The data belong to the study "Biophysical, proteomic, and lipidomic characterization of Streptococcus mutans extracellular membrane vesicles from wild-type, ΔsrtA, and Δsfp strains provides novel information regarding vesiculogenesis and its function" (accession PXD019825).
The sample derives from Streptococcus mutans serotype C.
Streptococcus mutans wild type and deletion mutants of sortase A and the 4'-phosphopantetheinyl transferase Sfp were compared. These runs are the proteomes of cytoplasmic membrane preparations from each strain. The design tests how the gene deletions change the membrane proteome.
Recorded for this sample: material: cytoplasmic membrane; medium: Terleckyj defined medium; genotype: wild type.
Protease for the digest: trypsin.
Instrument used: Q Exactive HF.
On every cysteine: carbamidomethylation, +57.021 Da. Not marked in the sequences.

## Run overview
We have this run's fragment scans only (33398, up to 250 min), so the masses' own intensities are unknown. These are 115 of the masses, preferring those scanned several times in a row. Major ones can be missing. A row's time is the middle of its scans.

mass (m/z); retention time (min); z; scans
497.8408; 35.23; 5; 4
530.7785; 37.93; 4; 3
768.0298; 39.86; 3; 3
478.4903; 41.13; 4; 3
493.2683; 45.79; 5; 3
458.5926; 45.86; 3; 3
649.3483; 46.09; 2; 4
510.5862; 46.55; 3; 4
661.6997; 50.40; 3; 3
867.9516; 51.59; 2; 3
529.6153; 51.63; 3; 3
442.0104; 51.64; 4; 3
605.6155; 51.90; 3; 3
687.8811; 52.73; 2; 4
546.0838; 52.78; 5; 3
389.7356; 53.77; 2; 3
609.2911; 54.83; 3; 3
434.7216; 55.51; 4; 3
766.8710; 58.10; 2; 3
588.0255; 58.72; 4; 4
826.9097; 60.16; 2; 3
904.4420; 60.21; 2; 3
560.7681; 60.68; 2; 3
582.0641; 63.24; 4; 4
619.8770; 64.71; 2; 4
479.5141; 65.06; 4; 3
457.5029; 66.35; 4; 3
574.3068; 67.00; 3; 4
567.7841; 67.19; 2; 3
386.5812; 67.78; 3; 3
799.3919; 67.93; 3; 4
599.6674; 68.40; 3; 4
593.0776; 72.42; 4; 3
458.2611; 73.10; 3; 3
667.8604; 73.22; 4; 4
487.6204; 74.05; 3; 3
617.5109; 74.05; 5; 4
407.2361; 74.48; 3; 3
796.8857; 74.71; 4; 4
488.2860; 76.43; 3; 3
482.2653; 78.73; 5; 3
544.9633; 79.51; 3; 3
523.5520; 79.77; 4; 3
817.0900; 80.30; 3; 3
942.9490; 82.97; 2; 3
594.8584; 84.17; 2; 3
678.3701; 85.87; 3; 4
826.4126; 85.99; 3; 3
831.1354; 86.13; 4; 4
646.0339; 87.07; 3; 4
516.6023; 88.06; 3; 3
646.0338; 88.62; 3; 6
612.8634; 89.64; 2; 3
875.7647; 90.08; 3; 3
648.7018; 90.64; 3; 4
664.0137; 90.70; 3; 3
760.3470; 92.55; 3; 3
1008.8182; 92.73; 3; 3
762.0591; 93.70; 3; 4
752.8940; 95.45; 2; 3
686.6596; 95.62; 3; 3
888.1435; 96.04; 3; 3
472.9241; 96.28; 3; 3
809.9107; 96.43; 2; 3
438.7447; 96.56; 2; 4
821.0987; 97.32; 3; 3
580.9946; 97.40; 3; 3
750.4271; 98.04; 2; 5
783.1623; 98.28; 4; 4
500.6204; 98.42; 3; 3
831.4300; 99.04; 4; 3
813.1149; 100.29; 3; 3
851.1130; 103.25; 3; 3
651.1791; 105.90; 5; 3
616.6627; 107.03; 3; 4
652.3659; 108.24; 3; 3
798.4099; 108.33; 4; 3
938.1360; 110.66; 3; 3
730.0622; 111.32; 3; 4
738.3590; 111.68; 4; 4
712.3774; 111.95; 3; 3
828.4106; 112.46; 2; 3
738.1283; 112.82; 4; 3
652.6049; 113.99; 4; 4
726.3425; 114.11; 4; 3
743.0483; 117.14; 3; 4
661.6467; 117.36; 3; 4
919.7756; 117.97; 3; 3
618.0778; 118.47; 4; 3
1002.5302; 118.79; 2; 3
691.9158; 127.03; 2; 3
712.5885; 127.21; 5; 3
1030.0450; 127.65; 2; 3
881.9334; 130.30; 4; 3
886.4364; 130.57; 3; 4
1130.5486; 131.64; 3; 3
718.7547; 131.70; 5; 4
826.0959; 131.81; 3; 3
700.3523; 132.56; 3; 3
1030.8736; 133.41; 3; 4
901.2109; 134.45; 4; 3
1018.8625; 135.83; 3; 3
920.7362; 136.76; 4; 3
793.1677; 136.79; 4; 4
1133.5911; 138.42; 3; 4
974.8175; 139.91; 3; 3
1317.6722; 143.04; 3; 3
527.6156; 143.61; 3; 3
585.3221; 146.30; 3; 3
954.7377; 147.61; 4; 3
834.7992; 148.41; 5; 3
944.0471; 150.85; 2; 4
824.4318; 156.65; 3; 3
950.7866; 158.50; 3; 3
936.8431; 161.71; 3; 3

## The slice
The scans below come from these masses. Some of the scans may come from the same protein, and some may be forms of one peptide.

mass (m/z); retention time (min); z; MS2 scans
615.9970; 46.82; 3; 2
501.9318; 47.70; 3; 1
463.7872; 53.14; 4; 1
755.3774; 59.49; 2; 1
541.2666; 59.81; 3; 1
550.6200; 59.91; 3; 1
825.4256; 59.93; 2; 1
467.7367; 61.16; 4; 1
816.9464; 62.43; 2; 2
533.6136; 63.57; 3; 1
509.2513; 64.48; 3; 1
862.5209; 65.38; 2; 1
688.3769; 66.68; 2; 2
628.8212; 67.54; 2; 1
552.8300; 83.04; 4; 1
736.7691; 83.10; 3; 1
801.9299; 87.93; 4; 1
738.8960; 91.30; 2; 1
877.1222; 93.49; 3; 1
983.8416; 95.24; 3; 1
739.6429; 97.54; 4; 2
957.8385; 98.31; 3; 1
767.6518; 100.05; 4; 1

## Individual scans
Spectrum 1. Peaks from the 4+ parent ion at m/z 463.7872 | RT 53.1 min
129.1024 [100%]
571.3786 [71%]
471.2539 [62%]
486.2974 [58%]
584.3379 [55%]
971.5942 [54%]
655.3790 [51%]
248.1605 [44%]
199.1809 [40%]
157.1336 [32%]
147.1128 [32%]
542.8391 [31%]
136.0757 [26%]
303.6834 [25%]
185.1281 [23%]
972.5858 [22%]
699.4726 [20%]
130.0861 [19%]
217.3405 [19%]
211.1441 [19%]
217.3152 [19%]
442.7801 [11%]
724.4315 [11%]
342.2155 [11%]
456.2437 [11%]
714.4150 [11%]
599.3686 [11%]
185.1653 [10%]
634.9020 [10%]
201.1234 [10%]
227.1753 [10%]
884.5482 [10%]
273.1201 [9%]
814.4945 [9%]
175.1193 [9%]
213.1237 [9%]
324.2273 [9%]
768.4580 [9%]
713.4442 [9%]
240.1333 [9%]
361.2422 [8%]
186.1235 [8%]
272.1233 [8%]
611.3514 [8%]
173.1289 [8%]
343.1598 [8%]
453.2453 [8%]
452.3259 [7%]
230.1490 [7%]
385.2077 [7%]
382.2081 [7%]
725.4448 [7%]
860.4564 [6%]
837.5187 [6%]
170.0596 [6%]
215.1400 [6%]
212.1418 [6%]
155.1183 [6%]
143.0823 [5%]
Candidate: KAAAELALISGQKPLITK 99%
Source protein: Large ribosomal subunit protein uL5 (rplE, Q8DS25)
Annotation: {"129.1024": "y1-H2O", "571.3786": "y5", "471.2539": "b5", "486.2974": "y9^2+", "584.3379": "b6", "971.5942": "y9", "655.3790": "b7", "248.1605": "y2", "199.1809": "int. LI-CO", "157.1336": "int. LA-CO", "147.1128": "y1", "542.8391": "y10^2+", "185.1281": "int. LA", "699.4726": "y6", "130.0861": "y1-NH3", "211.1441": "int. PL", "442.7801": "y8^2+", "342.2155": "b4", "634.9020": "y12^2+", "201.1234": "int. IS", "227.1753": "int. LI", "884.5482": "y8", "273.1201": "int. SGQ", "324.2273": "int. PLI", "768.4580": "b8", "361.2422": "y3", "272.1233": "int. AAE", "173.1289": "int. IS-CO", "343.1598": "int. AAAE", "453.2453": "b5-H2O", "230.1490": "y2-H2O", "385.2077": "int. AAEL", "215.1400": "int. IT", "143.0823": "int. AA"}

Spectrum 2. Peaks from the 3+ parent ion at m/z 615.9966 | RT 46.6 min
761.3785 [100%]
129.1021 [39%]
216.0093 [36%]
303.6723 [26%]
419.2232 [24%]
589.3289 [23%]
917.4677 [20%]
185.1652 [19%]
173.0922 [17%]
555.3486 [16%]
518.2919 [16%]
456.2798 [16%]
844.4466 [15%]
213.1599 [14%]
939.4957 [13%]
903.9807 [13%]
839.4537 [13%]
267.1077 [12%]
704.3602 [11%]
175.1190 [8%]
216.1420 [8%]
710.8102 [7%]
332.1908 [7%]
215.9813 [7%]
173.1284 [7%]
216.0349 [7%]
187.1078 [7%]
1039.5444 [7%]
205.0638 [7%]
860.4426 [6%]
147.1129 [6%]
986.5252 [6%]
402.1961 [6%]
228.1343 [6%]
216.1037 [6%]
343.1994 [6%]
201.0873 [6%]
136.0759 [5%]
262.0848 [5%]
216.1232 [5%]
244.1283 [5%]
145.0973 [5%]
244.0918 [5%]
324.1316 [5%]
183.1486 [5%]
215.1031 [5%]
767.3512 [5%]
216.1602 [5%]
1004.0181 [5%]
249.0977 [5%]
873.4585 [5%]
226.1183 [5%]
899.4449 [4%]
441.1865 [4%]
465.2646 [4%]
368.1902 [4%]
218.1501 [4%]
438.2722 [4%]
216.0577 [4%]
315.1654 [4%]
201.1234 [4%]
Candidate: VDKIVLNM[+15.9949]GVGDAVSNAK 99%
Source protein: Large ribosomal subunit protein uL5 (rplE, Q8DS25)
Annotation: {"761.3785": "y8", "129.1021": "y1-H2O", "419.2232": "y4", "589.3289": "y6", "917.4677": "y10", "185.1652": "int. IV-CO", "555.3486": "b5", "518.2919": "y5", "456.2798": "b4", "213.1599": "int. IV", "704.3602": "y7", "332.1908": "y3", "187.1078": "a2", "205.0638": "int. M[+15.9949]G", "860.4426": "y9", "147.1129": "y1", "986.5252": "b9", "402.1961": "y4-NH3", "228.1343": "int. LN", "343.1994": "b3", "262.0848": "int. NM[+15.9949]", "244.1283": "int. DK", "244.0918": "int. GDA", "215.1031": "b2", "899.4449": "y10-H2O", "465.2646": "b8^2+", "218.1501": "y2", "438.2722": "b4-H2O", "315.1654": "y3-NH3", "201.1234": "y2-NH3"}

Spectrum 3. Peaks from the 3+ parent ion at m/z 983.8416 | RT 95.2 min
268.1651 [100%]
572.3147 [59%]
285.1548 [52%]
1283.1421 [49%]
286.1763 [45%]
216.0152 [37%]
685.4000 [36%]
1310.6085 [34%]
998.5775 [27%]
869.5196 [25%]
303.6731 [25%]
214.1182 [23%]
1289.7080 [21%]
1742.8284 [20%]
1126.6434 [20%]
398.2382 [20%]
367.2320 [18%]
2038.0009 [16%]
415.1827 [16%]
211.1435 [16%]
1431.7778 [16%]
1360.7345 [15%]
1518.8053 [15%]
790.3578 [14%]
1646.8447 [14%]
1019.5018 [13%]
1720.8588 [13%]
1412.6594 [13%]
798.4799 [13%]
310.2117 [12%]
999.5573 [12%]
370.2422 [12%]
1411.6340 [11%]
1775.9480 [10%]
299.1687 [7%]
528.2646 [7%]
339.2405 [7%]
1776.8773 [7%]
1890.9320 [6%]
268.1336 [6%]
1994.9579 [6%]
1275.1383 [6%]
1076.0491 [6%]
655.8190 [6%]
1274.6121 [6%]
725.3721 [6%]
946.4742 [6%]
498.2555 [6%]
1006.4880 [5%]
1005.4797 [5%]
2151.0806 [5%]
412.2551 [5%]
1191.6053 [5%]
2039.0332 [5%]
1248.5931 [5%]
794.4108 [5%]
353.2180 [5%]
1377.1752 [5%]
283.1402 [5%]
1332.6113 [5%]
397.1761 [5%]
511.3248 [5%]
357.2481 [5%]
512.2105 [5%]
Candidate: VVSVPSTELFDEQSAAYKEAILPNSVR 99%
Source protein: Transketolase (tkt, Q8DW01)
Annotation: {"268.1651": "b3-H2O", "572.3147": "y5", "1283.1421": "y23^2+", "286.1763": "b3", "685.4000": "y6", "998.5775": "y9", "869.5196": "y8", "1289.7080": "y11", "1126.6434": "y10", "367.2320": "b4-H2O", "2038.0009": "y18", "211.1435": "int. LP", "1431.7778": "y13", "1360.7345": "y12", "1518.8053": "y14", "1646.8447": "y15", "1019.5018": "y18^2+", "798.4799": "y7", "1775.9480": "y16", "528.2646": "int. PSTEL", "1890.9320": "y17", "1076.0491": "y19^2+", "1274.6121": "y23-NH3^2+", "2151.0806": "y19"}

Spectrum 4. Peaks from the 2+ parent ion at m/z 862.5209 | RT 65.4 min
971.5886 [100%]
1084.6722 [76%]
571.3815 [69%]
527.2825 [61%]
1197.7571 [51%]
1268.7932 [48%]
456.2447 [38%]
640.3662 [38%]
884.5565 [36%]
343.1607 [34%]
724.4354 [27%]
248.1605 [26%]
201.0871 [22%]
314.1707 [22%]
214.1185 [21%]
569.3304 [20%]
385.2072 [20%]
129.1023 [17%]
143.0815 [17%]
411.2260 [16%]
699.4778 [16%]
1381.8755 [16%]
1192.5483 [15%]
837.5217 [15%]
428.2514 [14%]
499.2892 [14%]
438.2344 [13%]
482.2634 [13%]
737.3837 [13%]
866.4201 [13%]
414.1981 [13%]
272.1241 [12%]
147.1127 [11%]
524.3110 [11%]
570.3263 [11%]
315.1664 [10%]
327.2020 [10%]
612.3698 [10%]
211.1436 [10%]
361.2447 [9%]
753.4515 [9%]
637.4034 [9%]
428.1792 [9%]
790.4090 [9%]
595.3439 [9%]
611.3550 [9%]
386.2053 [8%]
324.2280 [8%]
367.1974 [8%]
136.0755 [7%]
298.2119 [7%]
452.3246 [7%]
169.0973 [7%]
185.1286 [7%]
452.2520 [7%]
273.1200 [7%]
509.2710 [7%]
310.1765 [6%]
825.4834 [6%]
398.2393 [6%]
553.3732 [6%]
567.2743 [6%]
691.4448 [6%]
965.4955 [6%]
Compared with scan 1, the neutral mass is about 128.09 Da lighter. Recurring here: scan 1's y1, y2, y3, y5, y6, y8 and y9. Shifted by that mass: scan 1's b4 to 214.1185 (b3 here), b5 to 343.1607 (b4 here), b6 to 456.2447 (b5 here), b7 to 527.2825 (b6 here), b8 to 640.3662 (b7 here).
Candidate: AAAELALISGQKPLITK 99%
Source protein: Large ribosomal subunit protein uL5 (rplE, Q8DS25)
Annotation: {"971.5886": "y9", "1084.6722": "y10", "571.3815": "y5", "527.2825": "b6", "1197.7571": "y11", "1268.7932": "y12", "456.2447": "b5", "640.3662": "b7", "884.5565": "y8", "343.1607": "b4", "248.1605": "y2", "201.0871": "int. AE", "314.1707": "int. AEL", "214.1185": "b3", "385.2072": "int. AAEL", "129.1023": "y1-H2O", "143.0815": "b2", "699.4778": "y6", "1381.8755": "y13", "428.2514": "a5", "499.2892": "a6", "438.2344": "b5-H2O", "272.1241": "int. AAE", "147.1127": "y1", "315.1664": "a4", "612.3698": "a7", "211.1436": "int. PL", "361.2447": "y3", "753.4515": "b8", "386.2053": "int. ISGQ", "324.2280": "int. PLI", "298.2119": "int. LAL", "452.3246": "int. KPLI", "185.1286": "int. LA", "273.1200": "int. SGQ", "509.2710": "b6-H2O", "553.3732": "y5-H2O", "691.4448": "y13^2+"}

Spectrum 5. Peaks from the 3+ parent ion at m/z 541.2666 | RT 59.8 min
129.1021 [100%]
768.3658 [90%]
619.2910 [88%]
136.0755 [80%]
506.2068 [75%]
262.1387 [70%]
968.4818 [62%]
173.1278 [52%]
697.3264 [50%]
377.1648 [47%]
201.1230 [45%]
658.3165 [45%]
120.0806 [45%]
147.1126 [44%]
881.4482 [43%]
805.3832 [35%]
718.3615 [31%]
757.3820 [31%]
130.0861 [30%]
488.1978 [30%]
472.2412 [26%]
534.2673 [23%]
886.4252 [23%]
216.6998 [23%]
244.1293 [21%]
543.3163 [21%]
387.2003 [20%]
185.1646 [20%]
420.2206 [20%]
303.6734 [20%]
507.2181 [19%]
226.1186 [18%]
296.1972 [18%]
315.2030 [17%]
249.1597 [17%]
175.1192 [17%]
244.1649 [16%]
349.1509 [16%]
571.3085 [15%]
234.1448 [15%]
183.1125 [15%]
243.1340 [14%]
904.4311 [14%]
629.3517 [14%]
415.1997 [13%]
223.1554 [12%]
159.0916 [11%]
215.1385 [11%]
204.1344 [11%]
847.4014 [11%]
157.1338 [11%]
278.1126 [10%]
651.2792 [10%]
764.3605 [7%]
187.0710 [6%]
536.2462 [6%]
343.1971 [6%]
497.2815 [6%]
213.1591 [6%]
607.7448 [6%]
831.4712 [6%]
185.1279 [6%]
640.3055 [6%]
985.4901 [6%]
Candidate: EGFVKDVEVIEDDK 99%
Source protein: Small ribosomal subunit protein uS8 (rpsH, Q8DS27)
Annotation: {"129.1021": "y1-H2O", "619.2910": "y5", "506.2068": "y4", "262.1387": "y2", "377.1648": "y3", "658.3165": "b6-H2O", "120.0806": "immonium F", "147.1126": "y1", "718.3615": "y6", "757.3820": "b7-H2O", "130.0861": "y1-NH3", "488.1978": "y4-H2O", "472.2412": "int. KDVE", "886.4252": "b8-H2O", "244.1293": "y2-H2O", "904.4311": "b8", "415.1997": "b4-H2O", "847.4014": "y7", "187.0710": "b2", "343.1971": "int. VKD", "985.4901": "b9-H2O"}

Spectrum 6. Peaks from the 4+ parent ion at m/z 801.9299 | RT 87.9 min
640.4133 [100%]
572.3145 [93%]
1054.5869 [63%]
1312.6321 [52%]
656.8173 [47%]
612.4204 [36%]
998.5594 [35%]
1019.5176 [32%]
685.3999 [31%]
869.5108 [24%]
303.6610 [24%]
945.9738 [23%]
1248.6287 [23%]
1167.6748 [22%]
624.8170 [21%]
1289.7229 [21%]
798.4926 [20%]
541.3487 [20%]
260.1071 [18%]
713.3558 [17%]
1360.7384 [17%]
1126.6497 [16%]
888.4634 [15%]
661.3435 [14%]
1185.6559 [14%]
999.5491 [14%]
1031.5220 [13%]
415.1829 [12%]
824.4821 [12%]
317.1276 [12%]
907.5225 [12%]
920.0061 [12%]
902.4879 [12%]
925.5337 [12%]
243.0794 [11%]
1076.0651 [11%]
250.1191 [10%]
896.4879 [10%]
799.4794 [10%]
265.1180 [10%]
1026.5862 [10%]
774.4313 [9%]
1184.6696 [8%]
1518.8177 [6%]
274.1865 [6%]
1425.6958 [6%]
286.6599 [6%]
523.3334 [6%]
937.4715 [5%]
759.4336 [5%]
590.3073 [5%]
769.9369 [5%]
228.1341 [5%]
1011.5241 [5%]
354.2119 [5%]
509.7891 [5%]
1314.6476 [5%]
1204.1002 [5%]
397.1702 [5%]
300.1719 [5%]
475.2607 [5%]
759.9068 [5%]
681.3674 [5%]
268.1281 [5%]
Compared with scan 3, this peptide measures about 255.19 Da heavier. Recurring here: scan 3's y8, y9, y10, y11, y12, y14, y18^2+ and y19^2+.
Candidate: VRVVSVPSTELFDEQSAAYKEAILPNSVR 99%
Source protein: Transketolase (tkt, Q8DW01)
Annotation: {"640.4133": "b6", "572.3145": "y5", "1054.5869": "b10", "612.4204": "a6", "998.5594": "y9", "1019.5176": "y18^2+", "685.3999": "y6", "869.5108": "y8", "945.9738": "y17^2+", "1167.6748": "b11", "1289.7229": "y11", "798.4926": "y7", "541.3487": "b5", "1360.7384": "y12", "1126.6497": "y10", "888.4634": "y16^2+", "1031.5220": "b19-NH3^2+", "415.1829": "int. PSTE", "907.5225": "b9-H2O", "925.5337": "b9", "1076.0651": "y19^2+", "1026.5862": "a10", "1518.8177": "y14", "274.1865": "y2", "286.6599": "y5^2+", "523.3334": "b5-H2O", "937.4715": "y17-NH3^2+", "1204.1002": "b22^2+", "475.2607": "y4", "759.9068": "y14^2+"}

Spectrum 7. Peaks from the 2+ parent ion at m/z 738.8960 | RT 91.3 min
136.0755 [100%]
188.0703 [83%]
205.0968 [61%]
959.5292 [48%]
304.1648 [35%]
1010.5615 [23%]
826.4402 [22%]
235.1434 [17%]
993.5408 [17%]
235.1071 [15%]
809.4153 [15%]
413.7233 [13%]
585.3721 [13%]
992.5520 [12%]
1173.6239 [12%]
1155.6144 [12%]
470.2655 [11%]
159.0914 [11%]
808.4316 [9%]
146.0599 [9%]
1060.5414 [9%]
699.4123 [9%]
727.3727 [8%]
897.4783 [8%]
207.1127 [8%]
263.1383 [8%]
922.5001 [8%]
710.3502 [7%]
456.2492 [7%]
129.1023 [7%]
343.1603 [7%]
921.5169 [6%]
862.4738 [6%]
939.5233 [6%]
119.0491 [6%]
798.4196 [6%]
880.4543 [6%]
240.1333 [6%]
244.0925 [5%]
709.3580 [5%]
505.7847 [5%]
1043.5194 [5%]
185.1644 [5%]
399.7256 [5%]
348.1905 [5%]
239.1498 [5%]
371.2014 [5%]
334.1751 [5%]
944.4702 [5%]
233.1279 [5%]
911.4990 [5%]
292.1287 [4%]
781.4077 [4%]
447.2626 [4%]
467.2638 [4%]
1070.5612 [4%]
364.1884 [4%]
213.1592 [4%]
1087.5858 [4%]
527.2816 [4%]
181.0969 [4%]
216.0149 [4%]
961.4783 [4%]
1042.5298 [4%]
Candidate: QKNIGGEVIAYVW 99%
Source protein: a variant or close relative of Small ribosomal subunit protein uS8 (rpsH, Q8DS27)
Annotation: {"136.0755": "immonium Y", "205.0968": "y1", "304.1648": "y2", "1010.5615": "b10", "826.4402": "b8", "235.1434": "int. YV-CO", "993.5408": "b10-NH3", "235.1071": "int. AY", "809.4153": "b8-NH3", "413.7233": "b8^2+", "992.5520": "b10-H2O", "1173.6239": "b11", "1155.6144": "b11-H2O", "470.2655": "b9^2+", "159.0914": "immonium W", "808.4316": "b8-H2O", "727.3727": "b7", "207.1127": "int. AY-CO", "263.1383": "int. YV", "922.5001": "b9-NH3", "710.3502": "b7-NH3", "343.1603": "int. GGEV", "921.5169": "b9-H2O", "939.5233": "b9", "240.1333": "b2-NH3", "244.0925": "int. GGE", "709.3580": "b7-H2O", "505.7847": "b10^2+", "185.1644": "int. VI-CO", "348.1905": "int. IAY", "239.1498": "b2-H2O", "371.2014": "b3", "334.1751": "int. AYV", "447.2626": "int. VIAY", "467.2638": "b4-NH3", "364.1884": "b7^2+", "213.1592": "int. VI"}
Probable second peptide in the scan: MNEQVSYLYQPYNPSILR (3+), giving y5 585.3721, y6 699.4123, y7 862.4738, y8 959.5292, y9 1087.5858

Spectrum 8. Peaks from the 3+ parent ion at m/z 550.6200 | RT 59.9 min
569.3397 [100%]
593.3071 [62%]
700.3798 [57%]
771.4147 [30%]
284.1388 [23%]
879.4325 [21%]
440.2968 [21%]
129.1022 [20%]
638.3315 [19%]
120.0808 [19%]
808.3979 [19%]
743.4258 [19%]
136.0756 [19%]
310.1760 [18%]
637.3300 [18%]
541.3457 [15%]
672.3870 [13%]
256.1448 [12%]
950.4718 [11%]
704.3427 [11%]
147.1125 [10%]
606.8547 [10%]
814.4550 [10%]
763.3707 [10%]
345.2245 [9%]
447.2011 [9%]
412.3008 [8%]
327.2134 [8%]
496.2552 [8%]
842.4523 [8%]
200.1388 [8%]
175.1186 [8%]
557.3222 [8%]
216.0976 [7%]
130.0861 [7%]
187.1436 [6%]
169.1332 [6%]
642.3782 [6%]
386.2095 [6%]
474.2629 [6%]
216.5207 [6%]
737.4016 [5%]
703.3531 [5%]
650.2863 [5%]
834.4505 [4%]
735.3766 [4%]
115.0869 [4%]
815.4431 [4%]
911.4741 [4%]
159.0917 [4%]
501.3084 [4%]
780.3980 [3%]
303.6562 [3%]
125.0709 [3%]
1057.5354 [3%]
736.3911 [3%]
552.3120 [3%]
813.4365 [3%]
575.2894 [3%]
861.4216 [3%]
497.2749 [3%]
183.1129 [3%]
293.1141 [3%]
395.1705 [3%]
Candidate: RVAIEMAASQPWYK 99%
Source protein: Transketolase (tkt, Q8DW01)
Annotation: {"569.3397": "b5", "593.3071": "y4", "700.3798": "b6", "771.4147": "b7", "284.1388": "int. PW", "879.4325": "y7", "440.2968": "b4", "129.1022": "y1-H2O", "120.0808": "b2-NH3^2+", "808.3979": "y6", "743.4258": "a7", "136.0756": "immonium Y", "310.1760": "y2", "541.3457": "a5", "672.3870": "a6", "256.1448": "int. PW-CO", "950.4718": "y8", "704.3427": "y5-NH3", "147.1125": "y1", "814.4550": "a8", "447.2011": "int. PWY", "412.3008": "a4", "327.2134": "b3", "496.2552": "y3", "842.4523": "b8", "216.0976": "int. SQ", "130.0861": "y1-NH3", "386.2095": "b7^2+", "911.4741": "b9-H2O", "159.0917": "immonium W", "1057.5354": "b10", "552.3120": "b5-NH3", "861.4216": "y7-H2O"}
Probable second peptide in the scan: VKEVLDEPVYELGR (3+), giving y1 175.1186, y3 345.2245, y4 474.2629, y5 637.3300, b7 813.4365

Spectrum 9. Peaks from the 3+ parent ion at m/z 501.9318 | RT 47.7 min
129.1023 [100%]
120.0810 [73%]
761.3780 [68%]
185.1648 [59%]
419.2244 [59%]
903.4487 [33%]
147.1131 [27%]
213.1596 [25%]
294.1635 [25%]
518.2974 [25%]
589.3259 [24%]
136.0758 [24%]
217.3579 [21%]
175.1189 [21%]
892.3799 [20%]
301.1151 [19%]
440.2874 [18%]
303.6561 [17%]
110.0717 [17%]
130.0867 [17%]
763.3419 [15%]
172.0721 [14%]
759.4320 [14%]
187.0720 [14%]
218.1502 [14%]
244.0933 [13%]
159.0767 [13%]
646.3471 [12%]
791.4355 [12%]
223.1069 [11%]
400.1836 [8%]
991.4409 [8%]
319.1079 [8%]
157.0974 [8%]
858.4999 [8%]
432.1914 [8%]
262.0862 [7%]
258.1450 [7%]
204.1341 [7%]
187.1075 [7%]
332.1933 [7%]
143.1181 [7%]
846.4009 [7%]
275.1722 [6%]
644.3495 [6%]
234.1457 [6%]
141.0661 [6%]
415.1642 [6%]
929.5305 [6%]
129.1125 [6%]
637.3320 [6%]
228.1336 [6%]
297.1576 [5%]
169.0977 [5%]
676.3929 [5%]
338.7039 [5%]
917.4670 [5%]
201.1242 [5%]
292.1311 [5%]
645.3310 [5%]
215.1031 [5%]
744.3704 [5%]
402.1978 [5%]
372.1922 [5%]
Against scan 2, this peptide measures about 342.19 Da lighter. Shared peaks include scan 2's y1, y2, y3, y4, y5, y6, y8 and y10. Moved by the same mass: that scan's b5 to 213.1596 (b2 here).
Candidate: IVLNM[+15.9949]GVGDAVSNAK 99%
Source protein: Large ribosomal subunit protein uL5 (rplE, Q8DS25)
Annotation: {"129.1023": "y1-H2O", "761.3780": "y8", "185.1648": "a2", "419.2244": "y4", "147.1131": "y1", "213.1596": "b2", "518.2974": "y5", "589.3259": "y6", "440.2874": "b4", "130.0867": "y1-NH3", "218.1502": "y2", "244.0933": "int. GDA", "319.1079": "int. NM[+15.9949]G", "432.1914": "int. LNM[+15.9949]G", "258.1450": "int. AVS", "332.1933": "y3", "644.3495": "b6", "917.4670": "y10", "201.1242": "y2-NH3", "402.1978": "y4-NH3", "372.1922": "y8-H2O^2+"}

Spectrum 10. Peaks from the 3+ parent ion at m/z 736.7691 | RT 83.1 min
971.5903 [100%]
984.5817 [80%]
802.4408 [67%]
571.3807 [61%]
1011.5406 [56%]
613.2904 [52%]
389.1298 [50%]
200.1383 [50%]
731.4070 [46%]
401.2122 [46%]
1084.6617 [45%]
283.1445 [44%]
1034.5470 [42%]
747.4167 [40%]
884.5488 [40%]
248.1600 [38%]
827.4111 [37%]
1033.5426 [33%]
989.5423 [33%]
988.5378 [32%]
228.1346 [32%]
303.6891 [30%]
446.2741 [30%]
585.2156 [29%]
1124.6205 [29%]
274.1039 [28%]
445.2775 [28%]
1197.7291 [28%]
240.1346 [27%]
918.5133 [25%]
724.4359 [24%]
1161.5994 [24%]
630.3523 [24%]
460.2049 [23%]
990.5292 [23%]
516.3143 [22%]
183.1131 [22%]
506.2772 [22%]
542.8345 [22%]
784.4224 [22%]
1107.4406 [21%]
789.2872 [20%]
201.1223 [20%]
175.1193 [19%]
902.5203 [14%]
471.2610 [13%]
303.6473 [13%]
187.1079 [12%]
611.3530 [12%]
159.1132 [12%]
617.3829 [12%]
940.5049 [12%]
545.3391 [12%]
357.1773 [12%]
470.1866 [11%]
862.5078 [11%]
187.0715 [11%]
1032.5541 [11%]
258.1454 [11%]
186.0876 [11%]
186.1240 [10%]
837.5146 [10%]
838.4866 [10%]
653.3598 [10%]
Relative to scan 1, this peptide measures about 356.17 Da heavier. The peaks in common include that scan's y2, y5, y8, y9 and y10^2+. Moved by the same mass: scan 1's b5 to 827.4111 (b8 here), b6 to 940.5049 (b9 here), b7 to 1011.5406 (b10 here), b8 to 1124.6205 (b11 here).
Candidate: NLEKAAAELALISGQKPLITK 99%
Source protein: Large ribosomal subunit protein uL5 (rplE, Q8DS25)
Annotation: {"971.5903": "y9", "571.3807": "y5", "1011.5406": "b10", "200.1383": "a2", "401.2122": "int. SGQK", "1084.6617": "y10", "884.5488": "y8", "248.1600": "y2", "827.4111": "b8", "228.1346": "b2", "1124.6205": "b11", "1197.7291": "y11", "240.1346": "int. ISG-H2O", "506.2772": "b10^2+", "542.8345": "y10^2+", "940.5049": "b9", "357.1773": "b3", "862.5078": "y17^2+", "258.1454": "int. ISG"}
Probable second peptide in the scan: SGETEDSTIADISVATNAGQIK (3+), giving b3 274.1039, y4 445.2775, y5 516.3143, y6 630.3523, y8 802.4408, y10 988.5378

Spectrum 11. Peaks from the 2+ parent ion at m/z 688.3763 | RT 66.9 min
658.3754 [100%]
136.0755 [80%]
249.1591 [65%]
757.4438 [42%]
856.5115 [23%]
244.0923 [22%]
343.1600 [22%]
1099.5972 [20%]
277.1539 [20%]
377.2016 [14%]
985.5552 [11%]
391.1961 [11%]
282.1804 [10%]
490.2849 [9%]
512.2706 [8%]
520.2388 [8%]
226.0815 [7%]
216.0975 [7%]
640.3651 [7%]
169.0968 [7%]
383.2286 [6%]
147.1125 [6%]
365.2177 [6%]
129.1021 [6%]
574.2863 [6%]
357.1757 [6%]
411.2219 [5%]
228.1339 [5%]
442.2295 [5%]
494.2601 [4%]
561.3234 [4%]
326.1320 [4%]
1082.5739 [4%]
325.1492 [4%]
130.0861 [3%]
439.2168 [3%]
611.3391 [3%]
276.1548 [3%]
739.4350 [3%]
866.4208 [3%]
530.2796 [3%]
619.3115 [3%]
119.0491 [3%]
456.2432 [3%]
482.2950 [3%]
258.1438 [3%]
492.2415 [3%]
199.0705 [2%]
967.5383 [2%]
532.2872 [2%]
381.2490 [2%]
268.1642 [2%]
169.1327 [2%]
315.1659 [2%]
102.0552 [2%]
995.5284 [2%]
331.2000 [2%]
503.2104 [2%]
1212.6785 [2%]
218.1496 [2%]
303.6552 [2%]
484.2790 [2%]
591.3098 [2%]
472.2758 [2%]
Candidate: YLNEVVPALTEK 99%
Source protein: Large ribosomal subunit protein uL5 (rplE, Q8DS25)
Annotation: {"658.3754": "y6", "136.0755": "immonium Y", "249.1591": "a2", "757.4438": "y7", "856.5115": "y8", "244.0923": "int. NE", "343.1600": "int. NEV", "1099.5972": "y10", "277.1539": "b2", "377.2016": "y3", "985.5552": "y9", "391.1961": "b3", "282.1804": "int. PAL", "490.2849": "y4", "512.2706": "int. PALTE", "520.2388": "b4", "226.0815": "int. NE-H2O", "216.0975": "int. NE-CO", "640.3651": "y6-H2O", "169.0968": "int. PA", "383.2286": "int. PALT", "147.1125": "y1", "129.1021": "y1-H2O", "357.1757": "int. LNE", "228.1339": "int. LN", "442.2295": "int. NEVV", "561.3234": "y5", "325.1492": "int. NEV-H2O", "130.0861": "y1-NH3", "276.1548": "y2", "739.4350": "y7-H2O", "619.3115": "b5", "456.2432": "int. LNEV", "258.1438": "y2-H2O", "492.2415": "a4", "967.5383": "y9-H2O", "381.2490": "int. VPAL", "268.1642": "int. VPA", "102.0552": "immonium E", "503.2104": "b4-NH3", "1212.6785": "y11", "484.2790": "y9-H2O^2+", "591.3098": "a5", "472.2758": "y4-H2O"}

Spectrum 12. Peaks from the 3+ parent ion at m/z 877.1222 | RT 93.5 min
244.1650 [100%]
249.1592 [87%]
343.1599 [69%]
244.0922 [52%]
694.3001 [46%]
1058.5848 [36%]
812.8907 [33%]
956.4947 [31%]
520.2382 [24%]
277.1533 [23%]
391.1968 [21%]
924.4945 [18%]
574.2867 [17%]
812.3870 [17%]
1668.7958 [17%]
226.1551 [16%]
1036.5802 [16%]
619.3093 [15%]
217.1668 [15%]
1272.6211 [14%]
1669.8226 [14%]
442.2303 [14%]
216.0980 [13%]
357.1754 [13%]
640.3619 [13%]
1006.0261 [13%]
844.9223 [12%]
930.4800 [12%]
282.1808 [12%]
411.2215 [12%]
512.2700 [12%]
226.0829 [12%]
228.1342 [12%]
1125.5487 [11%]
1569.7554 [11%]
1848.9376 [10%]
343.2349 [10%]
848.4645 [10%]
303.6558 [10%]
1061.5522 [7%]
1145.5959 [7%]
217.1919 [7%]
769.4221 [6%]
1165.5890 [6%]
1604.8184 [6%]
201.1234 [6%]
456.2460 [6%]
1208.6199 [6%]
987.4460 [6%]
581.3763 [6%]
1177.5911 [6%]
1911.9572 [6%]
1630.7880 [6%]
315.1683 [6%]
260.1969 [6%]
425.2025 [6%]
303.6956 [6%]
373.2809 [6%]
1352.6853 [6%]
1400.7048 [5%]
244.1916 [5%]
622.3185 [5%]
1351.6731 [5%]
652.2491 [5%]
Against scan 11, this peptide measures about 1253.61 Da heavier. Shared peaks include that scan's b2, b3, b4 and b5. Shifted by that mass: scan 11's y1 to 1400.7048 (y12 here), y3 to 1630.7880 (y14 here), y6 to 1911.9572 (y17 here).
Candidate: YLNEVVPALTEKFNYTSVM[+15.9949]AVPK 99%
Source protein: Large ribosomal subunit protein uL5 (rplE, Q8DS25)
Annotation: {"244.1650": "y2", "249.1592": "a2", "343.1599": "int. NEV", "956.4947": "y17^2+", "520.2382": "b4", "277.1533": "b2", "391.1968": "b3", "924.4945": "y17-CH4SO^2+", "226.1551": "y2-H2O", "619.3093": "b5", "1272.6211": "y11", "442.2303": "int. NEVV", "357.1754": "int. LNE", "640.3619": "int. PALTEK", "1006.0261": "y18^2+", "282.1808": "int. PAL", "512.2700": "int. PALTE", "1125.5487": "y10", "343.2349": "y3", "848.4645": "y8", "1061.5522": "y10-CH4SO", "456.2460": "int. LNEV", "1208.6199": "y11-CH4SO", "1911.9572": "y17", "1630.7880": "y14", "1400.7048": "y12"}

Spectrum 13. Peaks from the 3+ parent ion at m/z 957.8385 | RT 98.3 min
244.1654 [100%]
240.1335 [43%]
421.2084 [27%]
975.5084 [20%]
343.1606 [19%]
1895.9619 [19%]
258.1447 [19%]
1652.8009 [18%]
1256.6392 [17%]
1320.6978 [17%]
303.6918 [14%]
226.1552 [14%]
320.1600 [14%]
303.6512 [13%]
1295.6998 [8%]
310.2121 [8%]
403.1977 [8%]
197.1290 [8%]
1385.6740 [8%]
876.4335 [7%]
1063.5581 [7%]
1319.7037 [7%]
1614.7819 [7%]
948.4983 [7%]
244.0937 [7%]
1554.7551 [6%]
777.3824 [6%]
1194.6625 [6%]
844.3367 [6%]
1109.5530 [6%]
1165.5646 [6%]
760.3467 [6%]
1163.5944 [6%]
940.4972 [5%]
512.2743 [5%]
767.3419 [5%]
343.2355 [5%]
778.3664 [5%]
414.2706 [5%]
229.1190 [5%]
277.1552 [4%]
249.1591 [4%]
Candidate: EKYLNEVVPALTEKFNYTSVMAVPK at M+1 90%
Source protein: Large ribosomal subunit protein uL5 (rplE, Q8DS25)
Annotation: {"244.1654": "y2", "240.1335": "b2-H2O", "421.2084": "b3", "975.5084": "b8", "343.1606": "int. NEV", "1895.9619": "y17", "258.1447": "b2", "1256.6392": "y11", "226.1552": "y2-H2O", "403.1977": "b3-H2O", "197.1290": "int. VP", "876.4335": "b7", "948.4983": "y17^2+", "244.0937": "int. NE", "777.3824": "b6", "1109.5530": "y10", "760.3467": "b6-NH3", "1163.5944": "b20^2+", "512.2743": "int. PALTE", "343.2355": "y3", "414.2706": "y4", "229.1190": "int. EV", "277.1552": "int. YL", "249.1591": "int. YL-CO"}

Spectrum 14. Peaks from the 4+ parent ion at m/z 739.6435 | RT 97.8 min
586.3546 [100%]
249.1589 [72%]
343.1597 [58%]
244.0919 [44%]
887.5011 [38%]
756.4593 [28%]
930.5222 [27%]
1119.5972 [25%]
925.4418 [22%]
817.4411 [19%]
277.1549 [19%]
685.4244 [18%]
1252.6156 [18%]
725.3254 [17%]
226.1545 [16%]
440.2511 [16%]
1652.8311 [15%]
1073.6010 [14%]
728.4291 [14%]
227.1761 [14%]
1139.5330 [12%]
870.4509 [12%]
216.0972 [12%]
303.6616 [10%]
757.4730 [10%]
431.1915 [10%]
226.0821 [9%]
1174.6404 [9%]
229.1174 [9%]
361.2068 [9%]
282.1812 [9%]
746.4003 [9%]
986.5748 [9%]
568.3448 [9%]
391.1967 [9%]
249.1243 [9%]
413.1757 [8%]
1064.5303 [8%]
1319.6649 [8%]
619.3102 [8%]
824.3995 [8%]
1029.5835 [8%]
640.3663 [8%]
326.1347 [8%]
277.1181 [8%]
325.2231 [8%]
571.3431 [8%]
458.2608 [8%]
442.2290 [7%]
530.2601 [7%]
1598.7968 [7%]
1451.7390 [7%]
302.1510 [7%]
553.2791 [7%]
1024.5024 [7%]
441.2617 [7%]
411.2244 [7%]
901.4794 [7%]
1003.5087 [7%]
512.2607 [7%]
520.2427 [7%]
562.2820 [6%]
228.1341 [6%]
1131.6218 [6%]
Compared with scan 11, the neutral mass is about 1579.81 Da heavier. Shared peaks include scan 11's b2, b3, b4 and b5.
Candidate: YLNEVVPALTEKFNYTSVMAVPKVDK 99%
Source protein: Large ribosomal subunit protein uL5 (rplE, Q8DS25)
Annotation: {"586.3546": "y5", "249.1589": "a2", "343.1597": "int. NEV", "244.0919": "int. NE", "887.5011": "y8", "756.4593": "y7", "1119.5972": "y20^2+", "277.1549": "b2", "685.4244": "y6", "226.1545": "int. PK", "440.2511": "int. PKVD", "1073.6010": "y10", "216.0972": "int. NE-CO", "226.0821": "int. NE-H2O", "1174.6404": "y11", "229.1174": "int. EV", "361.2068": "y3", "282.1812": "int. PAL", "986.5748": "y9", "568.3448": "y5-H2O", "391.1967": "b3", "619.3102": "b5", "640.3663": "int. PALTEK", "325.2231": "int. VPK", "442.2290": "int. NEVV", "1451.7390": "y13", "302.1510": "int. VMA", "553.2791": "int. KFNY", "520.2427": "b4", "228.1341": "int. LN"}
Probable second peptide in the scan: EFATVLAALNVDSK (2+), giving b2 277.1181, y5 562.2820, y7 746.4003, y8 817.4411, y9 930.5222

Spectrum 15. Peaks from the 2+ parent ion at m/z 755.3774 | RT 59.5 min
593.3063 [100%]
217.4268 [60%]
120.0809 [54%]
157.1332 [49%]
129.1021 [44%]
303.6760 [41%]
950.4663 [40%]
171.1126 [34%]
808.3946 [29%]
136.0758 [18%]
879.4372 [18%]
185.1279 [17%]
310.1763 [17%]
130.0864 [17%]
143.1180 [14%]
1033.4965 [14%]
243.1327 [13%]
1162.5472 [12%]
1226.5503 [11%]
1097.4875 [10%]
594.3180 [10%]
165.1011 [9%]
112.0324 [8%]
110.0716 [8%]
Compared with scan 8, this peptide measures about 140.10 Da lighter. Recurring here: that scan's y2, y4, y6, y7 and y8.
Candidate: VAIEM[+15.9949]AASQPWYK 99%
Source protein: Transketolase (tkt, Q8DW01)
Annotation: {"593.3063": "y4", "157.1332": "int. AI-CO", "129.1021": "y1-H2O", "950.4663": "y8", "171.1126": "b2", "808.3946": "y6", "136.0758": "immonium Y", "879.4372": "y7", "185.1279": "int. AI", "310.1763": "y2", "130.0864": "y1-NH3", "143.1180": "a2", "243.1327": "int. IE", "1162.5472": "y10-CH4SO", "1226.5503": "y10", "1097.4875": "y9"}

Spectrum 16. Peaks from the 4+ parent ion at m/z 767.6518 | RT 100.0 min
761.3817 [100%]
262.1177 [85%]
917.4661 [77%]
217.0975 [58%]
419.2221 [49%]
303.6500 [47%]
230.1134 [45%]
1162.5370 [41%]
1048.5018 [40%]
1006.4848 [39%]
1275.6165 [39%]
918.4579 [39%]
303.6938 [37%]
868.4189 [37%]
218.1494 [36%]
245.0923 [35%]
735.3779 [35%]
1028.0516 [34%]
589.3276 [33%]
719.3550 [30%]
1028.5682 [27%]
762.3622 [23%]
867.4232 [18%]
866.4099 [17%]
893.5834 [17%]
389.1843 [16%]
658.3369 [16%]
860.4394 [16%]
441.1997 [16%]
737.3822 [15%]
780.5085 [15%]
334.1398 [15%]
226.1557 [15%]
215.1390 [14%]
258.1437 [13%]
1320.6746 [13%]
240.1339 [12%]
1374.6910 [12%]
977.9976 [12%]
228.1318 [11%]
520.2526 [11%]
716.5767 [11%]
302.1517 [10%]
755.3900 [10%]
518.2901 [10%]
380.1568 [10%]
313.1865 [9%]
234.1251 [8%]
Relative to scan 2, the neutral mass is about 1221.61 Da heavier. Recurring here: that scan's y2, y4, y5, y6, y8, y9 and y10.
Candidate: FNYTSVMAVPKVDKIVLNMGVGDAVSNAK 90%
Source protein: Large ribosomal subunit protein uL5 (rplE, Q8DS25)
Annotation: {"761.3817": "y8", "262.1177": "b2", "917.4661": "y10", "419.2221": "y4", "1162.5370": "y12", "1048.5018": "y11", "1275.6165": "y13", "218.1494": "y2", "245.0923": "b2-NH3", "735.3779": "y15-H2O^2+", "1028.0516": "y20^2+", "589.3276": "y6", "389.1843": "int. SVMA", "860.4394": "y9", "226.1557": "int. PK", "258.1437": "int. AVS", "1320.6746": "b12-NH3", "240.1339": "int. AVS-H2O", "1374.6910": "y14", "228.1318": "int. LN", "302.1517": "int. VMA", "518.2901": "y5", "234.1251": "a2"}

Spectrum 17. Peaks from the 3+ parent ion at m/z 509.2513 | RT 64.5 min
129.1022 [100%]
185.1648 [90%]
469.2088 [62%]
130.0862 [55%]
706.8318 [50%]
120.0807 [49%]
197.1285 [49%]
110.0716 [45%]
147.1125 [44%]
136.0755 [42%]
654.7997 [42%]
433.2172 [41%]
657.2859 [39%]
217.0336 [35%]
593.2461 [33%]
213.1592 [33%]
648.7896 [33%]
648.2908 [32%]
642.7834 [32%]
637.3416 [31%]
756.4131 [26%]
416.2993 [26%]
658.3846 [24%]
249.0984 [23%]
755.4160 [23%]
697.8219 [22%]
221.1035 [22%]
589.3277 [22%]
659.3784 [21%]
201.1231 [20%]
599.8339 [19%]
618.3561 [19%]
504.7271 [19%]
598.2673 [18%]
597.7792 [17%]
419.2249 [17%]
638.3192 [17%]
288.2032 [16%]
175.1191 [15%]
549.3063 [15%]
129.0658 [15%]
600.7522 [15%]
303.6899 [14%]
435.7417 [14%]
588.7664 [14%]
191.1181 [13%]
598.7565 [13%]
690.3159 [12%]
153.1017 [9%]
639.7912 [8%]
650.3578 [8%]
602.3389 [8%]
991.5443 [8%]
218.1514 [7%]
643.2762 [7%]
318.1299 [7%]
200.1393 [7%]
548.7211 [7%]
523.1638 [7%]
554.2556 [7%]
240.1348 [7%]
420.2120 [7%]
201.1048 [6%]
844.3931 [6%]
Relative to scan 9, this peptide measures about 21.96 Da heavier. The peaks in common include scan 9's b2, y1, y2, y4 and y6.
Candidate: IVLNMGVGDAVSNAK plus a calcium ion in place of two protons (+37.947 Da), site not determined 90%
Source protein: Large ribosomal subunit protein uL5 (rplE, Q8DS25)
Annotation: {"129.1022": "y1-H2O", "185.1648": "a2", "469.2088": "y10-H2O^2+", "130.0862": "y1-NH3", "706.8318": "y14^2+", "147.1125": "y1", "657.2859": "y13^2+", "213.1592": "b2", "648.7896": "y13-NH3^2+", "648.2908": "y13-H2O^2+", "697.8219": "y14-H2O^2+", "589.3277": "y6", "201.1231": "y2-NH3", "419.2249": "y4", "600.7522": "y12^2+", "218.1514": "y2", "200.1393": "y2-H2O"}

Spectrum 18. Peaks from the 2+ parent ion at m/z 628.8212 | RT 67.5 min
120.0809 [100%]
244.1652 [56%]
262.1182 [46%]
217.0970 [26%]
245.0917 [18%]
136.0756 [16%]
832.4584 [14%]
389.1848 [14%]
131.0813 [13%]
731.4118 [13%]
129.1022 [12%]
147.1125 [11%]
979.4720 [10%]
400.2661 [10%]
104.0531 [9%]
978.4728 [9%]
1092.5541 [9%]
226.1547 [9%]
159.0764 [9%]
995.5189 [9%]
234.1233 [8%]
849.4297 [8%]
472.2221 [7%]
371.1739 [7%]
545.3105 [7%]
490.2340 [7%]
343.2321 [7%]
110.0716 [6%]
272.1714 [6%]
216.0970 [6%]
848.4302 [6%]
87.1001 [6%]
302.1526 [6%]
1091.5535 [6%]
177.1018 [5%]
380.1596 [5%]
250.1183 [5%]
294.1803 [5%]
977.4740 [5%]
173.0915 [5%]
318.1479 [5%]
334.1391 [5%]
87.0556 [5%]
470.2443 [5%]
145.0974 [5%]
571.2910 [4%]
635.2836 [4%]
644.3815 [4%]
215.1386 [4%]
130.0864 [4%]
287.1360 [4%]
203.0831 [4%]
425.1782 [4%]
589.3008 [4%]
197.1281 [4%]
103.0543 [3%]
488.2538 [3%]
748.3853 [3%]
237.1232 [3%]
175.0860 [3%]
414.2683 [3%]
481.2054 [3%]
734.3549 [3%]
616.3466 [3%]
Candidate: FNYTSVMAVPK 99%
Source protein: Large ribosomal subunit protein uL5 (rplE, Q8DS25)
Annotation: {"120.0809": "immonium F", "244.1652": "y2", "262.1182": "b2", "245.0917": "b2-NH3", "136.0756": "immonium Y", "832.4584": "y8", "389.1848": "int. SVMA", "731.4118": "y7", "129.1022": "y1-H2O", "147.1125": "y1", "104.0531": "immonium M", "226.1547": "y2-H2O", "995.5189": "y9", "234.1233": "a2", "545.3105": "y5", "343.2321": "y3", "302.1526": "int. VMA", "1091.5535": "y10-H2O", "318.1479": "int. SVM", "87.0556": "immonium N", "644.3815": "y6", "130.0864": "y1-NH3", "203.0831": "int. MA", "425.1782": "b3", "197.1281": "int. VP", "414.2683": "y4"}

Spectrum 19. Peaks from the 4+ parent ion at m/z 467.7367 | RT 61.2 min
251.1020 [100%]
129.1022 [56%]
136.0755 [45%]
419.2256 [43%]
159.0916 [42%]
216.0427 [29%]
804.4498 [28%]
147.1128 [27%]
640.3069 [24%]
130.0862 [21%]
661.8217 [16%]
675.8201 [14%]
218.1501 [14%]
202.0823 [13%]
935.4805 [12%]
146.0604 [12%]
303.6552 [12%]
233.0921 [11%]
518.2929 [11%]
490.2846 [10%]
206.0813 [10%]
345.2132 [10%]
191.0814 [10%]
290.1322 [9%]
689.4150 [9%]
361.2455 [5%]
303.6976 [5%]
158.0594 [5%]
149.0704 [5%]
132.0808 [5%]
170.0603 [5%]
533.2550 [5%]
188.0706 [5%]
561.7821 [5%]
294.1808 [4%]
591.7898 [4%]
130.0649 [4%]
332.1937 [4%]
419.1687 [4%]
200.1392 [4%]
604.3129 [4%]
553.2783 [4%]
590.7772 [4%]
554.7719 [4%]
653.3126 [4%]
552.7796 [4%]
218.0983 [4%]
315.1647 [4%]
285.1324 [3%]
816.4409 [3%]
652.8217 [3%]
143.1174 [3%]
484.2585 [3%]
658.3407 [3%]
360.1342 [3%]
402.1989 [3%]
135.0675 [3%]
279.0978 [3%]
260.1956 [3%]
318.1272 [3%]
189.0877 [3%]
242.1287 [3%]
Candidate: VDKIVLNMGVGDAVSNAK and a potassium ion in place of a proton (+37.956 Da), position not fixed by the fragments 40%; alternatively another sequence or form 60%
Source protein: Large ribosomal subunit protein uL5 (rplE, Q8DS25), if the peptide is right
Annotation: {"129.1022": "y1-H2O", "419.2256": "y4", "147.1128": "y1", "640.3069": "b12^2+", "130.0862": "y1-NH3", "675.8201": "b13^2+", "218.1501": "y2", "518.2929": "y5", "191.0814": "b3^2+", "332.1937": "y3", "200.1392": "y2-H2O", "315.1647": "y3-NH3", "402.1989": "y4-NH3"}

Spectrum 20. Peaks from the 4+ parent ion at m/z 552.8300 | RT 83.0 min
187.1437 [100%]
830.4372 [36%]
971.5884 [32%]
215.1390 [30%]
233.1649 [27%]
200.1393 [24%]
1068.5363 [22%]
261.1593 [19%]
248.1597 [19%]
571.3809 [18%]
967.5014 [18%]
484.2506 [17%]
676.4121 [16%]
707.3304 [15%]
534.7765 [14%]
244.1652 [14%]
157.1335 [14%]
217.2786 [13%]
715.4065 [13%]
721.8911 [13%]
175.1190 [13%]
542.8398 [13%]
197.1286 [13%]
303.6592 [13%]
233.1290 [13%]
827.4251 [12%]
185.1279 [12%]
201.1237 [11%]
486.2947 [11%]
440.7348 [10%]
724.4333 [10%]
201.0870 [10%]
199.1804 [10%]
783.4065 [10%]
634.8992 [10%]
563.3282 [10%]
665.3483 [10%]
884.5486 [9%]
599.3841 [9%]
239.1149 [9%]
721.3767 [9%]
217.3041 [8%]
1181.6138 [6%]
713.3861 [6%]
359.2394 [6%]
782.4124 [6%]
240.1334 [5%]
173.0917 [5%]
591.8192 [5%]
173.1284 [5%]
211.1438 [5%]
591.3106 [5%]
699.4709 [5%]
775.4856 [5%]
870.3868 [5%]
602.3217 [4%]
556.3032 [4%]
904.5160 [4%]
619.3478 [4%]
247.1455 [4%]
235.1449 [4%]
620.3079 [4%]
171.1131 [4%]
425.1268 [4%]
The same neutral mass as scan 10, in a different charge state and at about the same time. The peaks in common include that scan's b8, y2, y5, y8, y9 and y10^2+.
Candidate: NLEKAAAELALISGQKPLITK 99%
Source protein: Large ribosomal subunit protein uL5 (rplE, Q8DS25)
Annotation: {"971.5884": "y9", "200.1393": "a2", "248.1597": "y2", "571.3809": "y5", "542.8398": "y10^2+", "827.4251": "b8", "486.2947": "y9^2+", "634.8992": "y12^2+", "884.5486": "y8", "599.3841": "y11^2+", "699.4709": "y6", "556.3032": "b5"}

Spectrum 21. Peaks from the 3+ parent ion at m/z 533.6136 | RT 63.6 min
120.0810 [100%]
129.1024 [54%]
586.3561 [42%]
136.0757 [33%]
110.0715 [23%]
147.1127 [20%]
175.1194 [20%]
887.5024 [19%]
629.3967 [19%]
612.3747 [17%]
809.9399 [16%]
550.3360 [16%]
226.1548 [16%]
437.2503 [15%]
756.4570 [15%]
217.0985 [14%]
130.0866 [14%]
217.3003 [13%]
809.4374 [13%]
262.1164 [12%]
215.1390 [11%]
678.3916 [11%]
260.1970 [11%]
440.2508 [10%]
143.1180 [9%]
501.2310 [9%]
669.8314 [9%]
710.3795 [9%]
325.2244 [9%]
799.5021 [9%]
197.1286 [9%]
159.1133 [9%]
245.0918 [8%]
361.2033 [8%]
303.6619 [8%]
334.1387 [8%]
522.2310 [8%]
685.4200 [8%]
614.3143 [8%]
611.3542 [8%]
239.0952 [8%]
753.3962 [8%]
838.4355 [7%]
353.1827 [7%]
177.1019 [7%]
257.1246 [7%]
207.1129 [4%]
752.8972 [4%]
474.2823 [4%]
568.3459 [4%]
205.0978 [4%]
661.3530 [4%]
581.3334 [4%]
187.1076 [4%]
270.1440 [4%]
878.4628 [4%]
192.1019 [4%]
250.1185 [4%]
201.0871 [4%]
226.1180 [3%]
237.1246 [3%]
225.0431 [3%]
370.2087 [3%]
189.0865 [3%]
Relative to scan 18, the neutral mass is about 342.19 Da heavier. The peaks in common include that scan's b2 and y1. Shifted by that mass: scan 18's y2 to 586.3561 (y5 here), y3 to 685.4200 (y6 here), y4 to 756.4570 (y7 here), y5 to 887.5024 (y8 here).
Candidate: FNYTSVMAVPKVDK 99%
Source protein: Large ribosomal subunit protein uL5 (rplE, Q8DS25)
Annotation: {"120.0810": "immonium F", "129.1024": "y1-H2O", "586.3561": "y5", "136.0757": "immonium Y", "147.1127": "y1", "887.5024": "y8", "756.4570": "y7", "130.0866": "y1-NH3", "262.1164": "b2", "440.2508": "int. PKVD", "325.2244": "int. VPK", "245.0918": "b2-NH3", "361.2033": "y3", "685.4200": "y6", "568.3459": "y5-H2O"}

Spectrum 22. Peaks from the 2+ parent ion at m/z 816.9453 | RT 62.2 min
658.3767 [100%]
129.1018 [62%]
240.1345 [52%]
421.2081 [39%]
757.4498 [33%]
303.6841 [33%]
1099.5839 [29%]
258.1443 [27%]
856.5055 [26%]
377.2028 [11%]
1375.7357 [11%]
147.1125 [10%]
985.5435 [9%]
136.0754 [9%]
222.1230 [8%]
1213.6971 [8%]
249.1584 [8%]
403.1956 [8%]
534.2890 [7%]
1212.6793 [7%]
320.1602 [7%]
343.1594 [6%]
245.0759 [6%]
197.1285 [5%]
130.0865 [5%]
Compared with scan 11, this peptide measures about 257.14 Da heavier. Shared peaks include that scan's y1, y3, y6, y7, y8, y9, y10 and y11. Moved by the same mass: scan 11's b2 to 534.2890 (b4 here).
Candidate: EKYLNEVVPALTEK 99%
Source protein: Large ribosomal subunit protein uL5 (rplE, Q8DS25)
Annotation: {"658.3767": "y6", "129.1018": "y1-H2O", "240.1345": "b2-H2O", "421.2081": "b3", "757.4498": "y7", "1099.5839": "y10", "258.1443": "b2", "856.5055": "y8", "377.2028": "y3", "1375.7357": "y12", "147.1125": "y1", "985.5435": "y9", "136.0754": "immonium Y", "403.1956": "b3-H2O", "534.2890": "b4", "1212.6793": "y11", "343.1594": "int. NEV", "197.1285": "int. VP", "130.0865": "y1-NH3"}

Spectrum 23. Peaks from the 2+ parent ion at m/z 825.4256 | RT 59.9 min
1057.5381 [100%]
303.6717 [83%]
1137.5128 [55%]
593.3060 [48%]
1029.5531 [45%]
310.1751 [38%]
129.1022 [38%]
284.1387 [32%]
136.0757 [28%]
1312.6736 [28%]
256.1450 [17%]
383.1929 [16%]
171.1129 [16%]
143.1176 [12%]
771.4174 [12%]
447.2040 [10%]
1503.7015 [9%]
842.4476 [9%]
Same neutral mass as scan 8, in a different charge state and at about the same time. Shared peaks include scan 8's b7, b8, b10, y2 and y4.
Candidate: RVAIEMAASQPWYK 90%
Source protein: Transketolase (tkt, Q8DW01)
Annotation: {"1057.5381": "b10", "593.3060": "y4", "1029.5531": "a10", "310.1751": "y2", "129.1022": "y1-H2O", "136.0757": "immonium Y", "771.4174": "b7", "447.2040": "int. PWY", "842.4476": "b8"}

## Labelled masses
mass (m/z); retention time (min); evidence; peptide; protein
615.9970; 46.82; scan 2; VDKIVLNM[+15.9949]GVGDAVSNAK; rplE
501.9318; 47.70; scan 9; IVLNM[+15.9949]GVGDAVSNAK; rplE
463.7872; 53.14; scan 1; KAAAELALISGQKPLITK; rplE
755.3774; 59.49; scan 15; VAIEM[+15.9949]AASQPWYK; tkt
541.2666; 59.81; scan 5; EGFVKDVEVIEDDK; rpsH
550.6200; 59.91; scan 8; RVAIEMAASQPWYK; tkt
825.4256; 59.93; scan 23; RVAIEMAASQPWYK; tkt
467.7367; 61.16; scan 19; VDKIVLNMGVGDAVSNAK and a potassium ion in place of a proton (+37.956 Da), position not fixed by the fragments (only a guess); rplE, if the peptide is right
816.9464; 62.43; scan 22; EKYLNEVVPALTEK; rplE
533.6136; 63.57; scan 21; FNYTSVMAVPKVDK; rplE
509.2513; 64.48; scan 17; IVLNMGVGDAVSNAK + a calcium ion in place of two protons (+37.947 Da) (site open); rplE
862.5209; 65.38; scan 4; AAAELALISGQKPLITK; rplE
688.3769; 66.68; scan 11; YLNEVVPALTEK; rplE
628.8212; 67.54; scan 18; FNYTSVMAVPK; rplE
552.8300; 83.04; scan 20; NLEKAAAELALISGQKPLITK; rplE
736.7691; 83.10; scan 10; NLEKAAAELALISGQKPLITK; rplE
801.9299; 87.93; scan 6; VRVVSVPSTELFDEQSAAYKEAILPNSVR; tkt
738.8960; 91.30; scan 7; QKNIGGEVIAYVW; a variant or close relative of rpsH
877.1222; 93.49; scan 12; YLNEVVPALTEKFNYTSVM[+15.9949]AVPK; rplE
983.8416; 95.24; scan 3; VVSVPSTELFDEQSAAYKEAILPNSVR; tkt
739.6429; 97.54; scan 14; YLNEVVPALTEKFNYTSVMAVPKVDK; rplE
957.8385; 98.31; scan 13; EKYLNEVVPALTEKFNYTSVMAVPK at M+1; rplE
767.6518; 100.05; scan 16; FNYTSVMAVPKVDKIVLNMGVGDAVSNAK; rplE

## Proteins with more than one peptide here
- Scans 1, 2, 4, 9, 10, 11, 12, 13, 14, 16, 17, 18, 20, 21 and 22: 13 peptides of Large ribosomal subunit protein uL5 (rplE, Q8DS25). These scans cover residues 7-70 of its 180 residues. Scan 19 may belong here too.
- Scans 3, 6, 8, 15 and 23: 4 peptides of Transketolase (tkt, Q8DW01). These scans cover residues 573-601 and 603-616 of its 658 residues.
- Scans 5 and 7: 2 peptides of Small ribosomal subunit protein uS8 (rpsH, Q8DS27) or of its close relatives.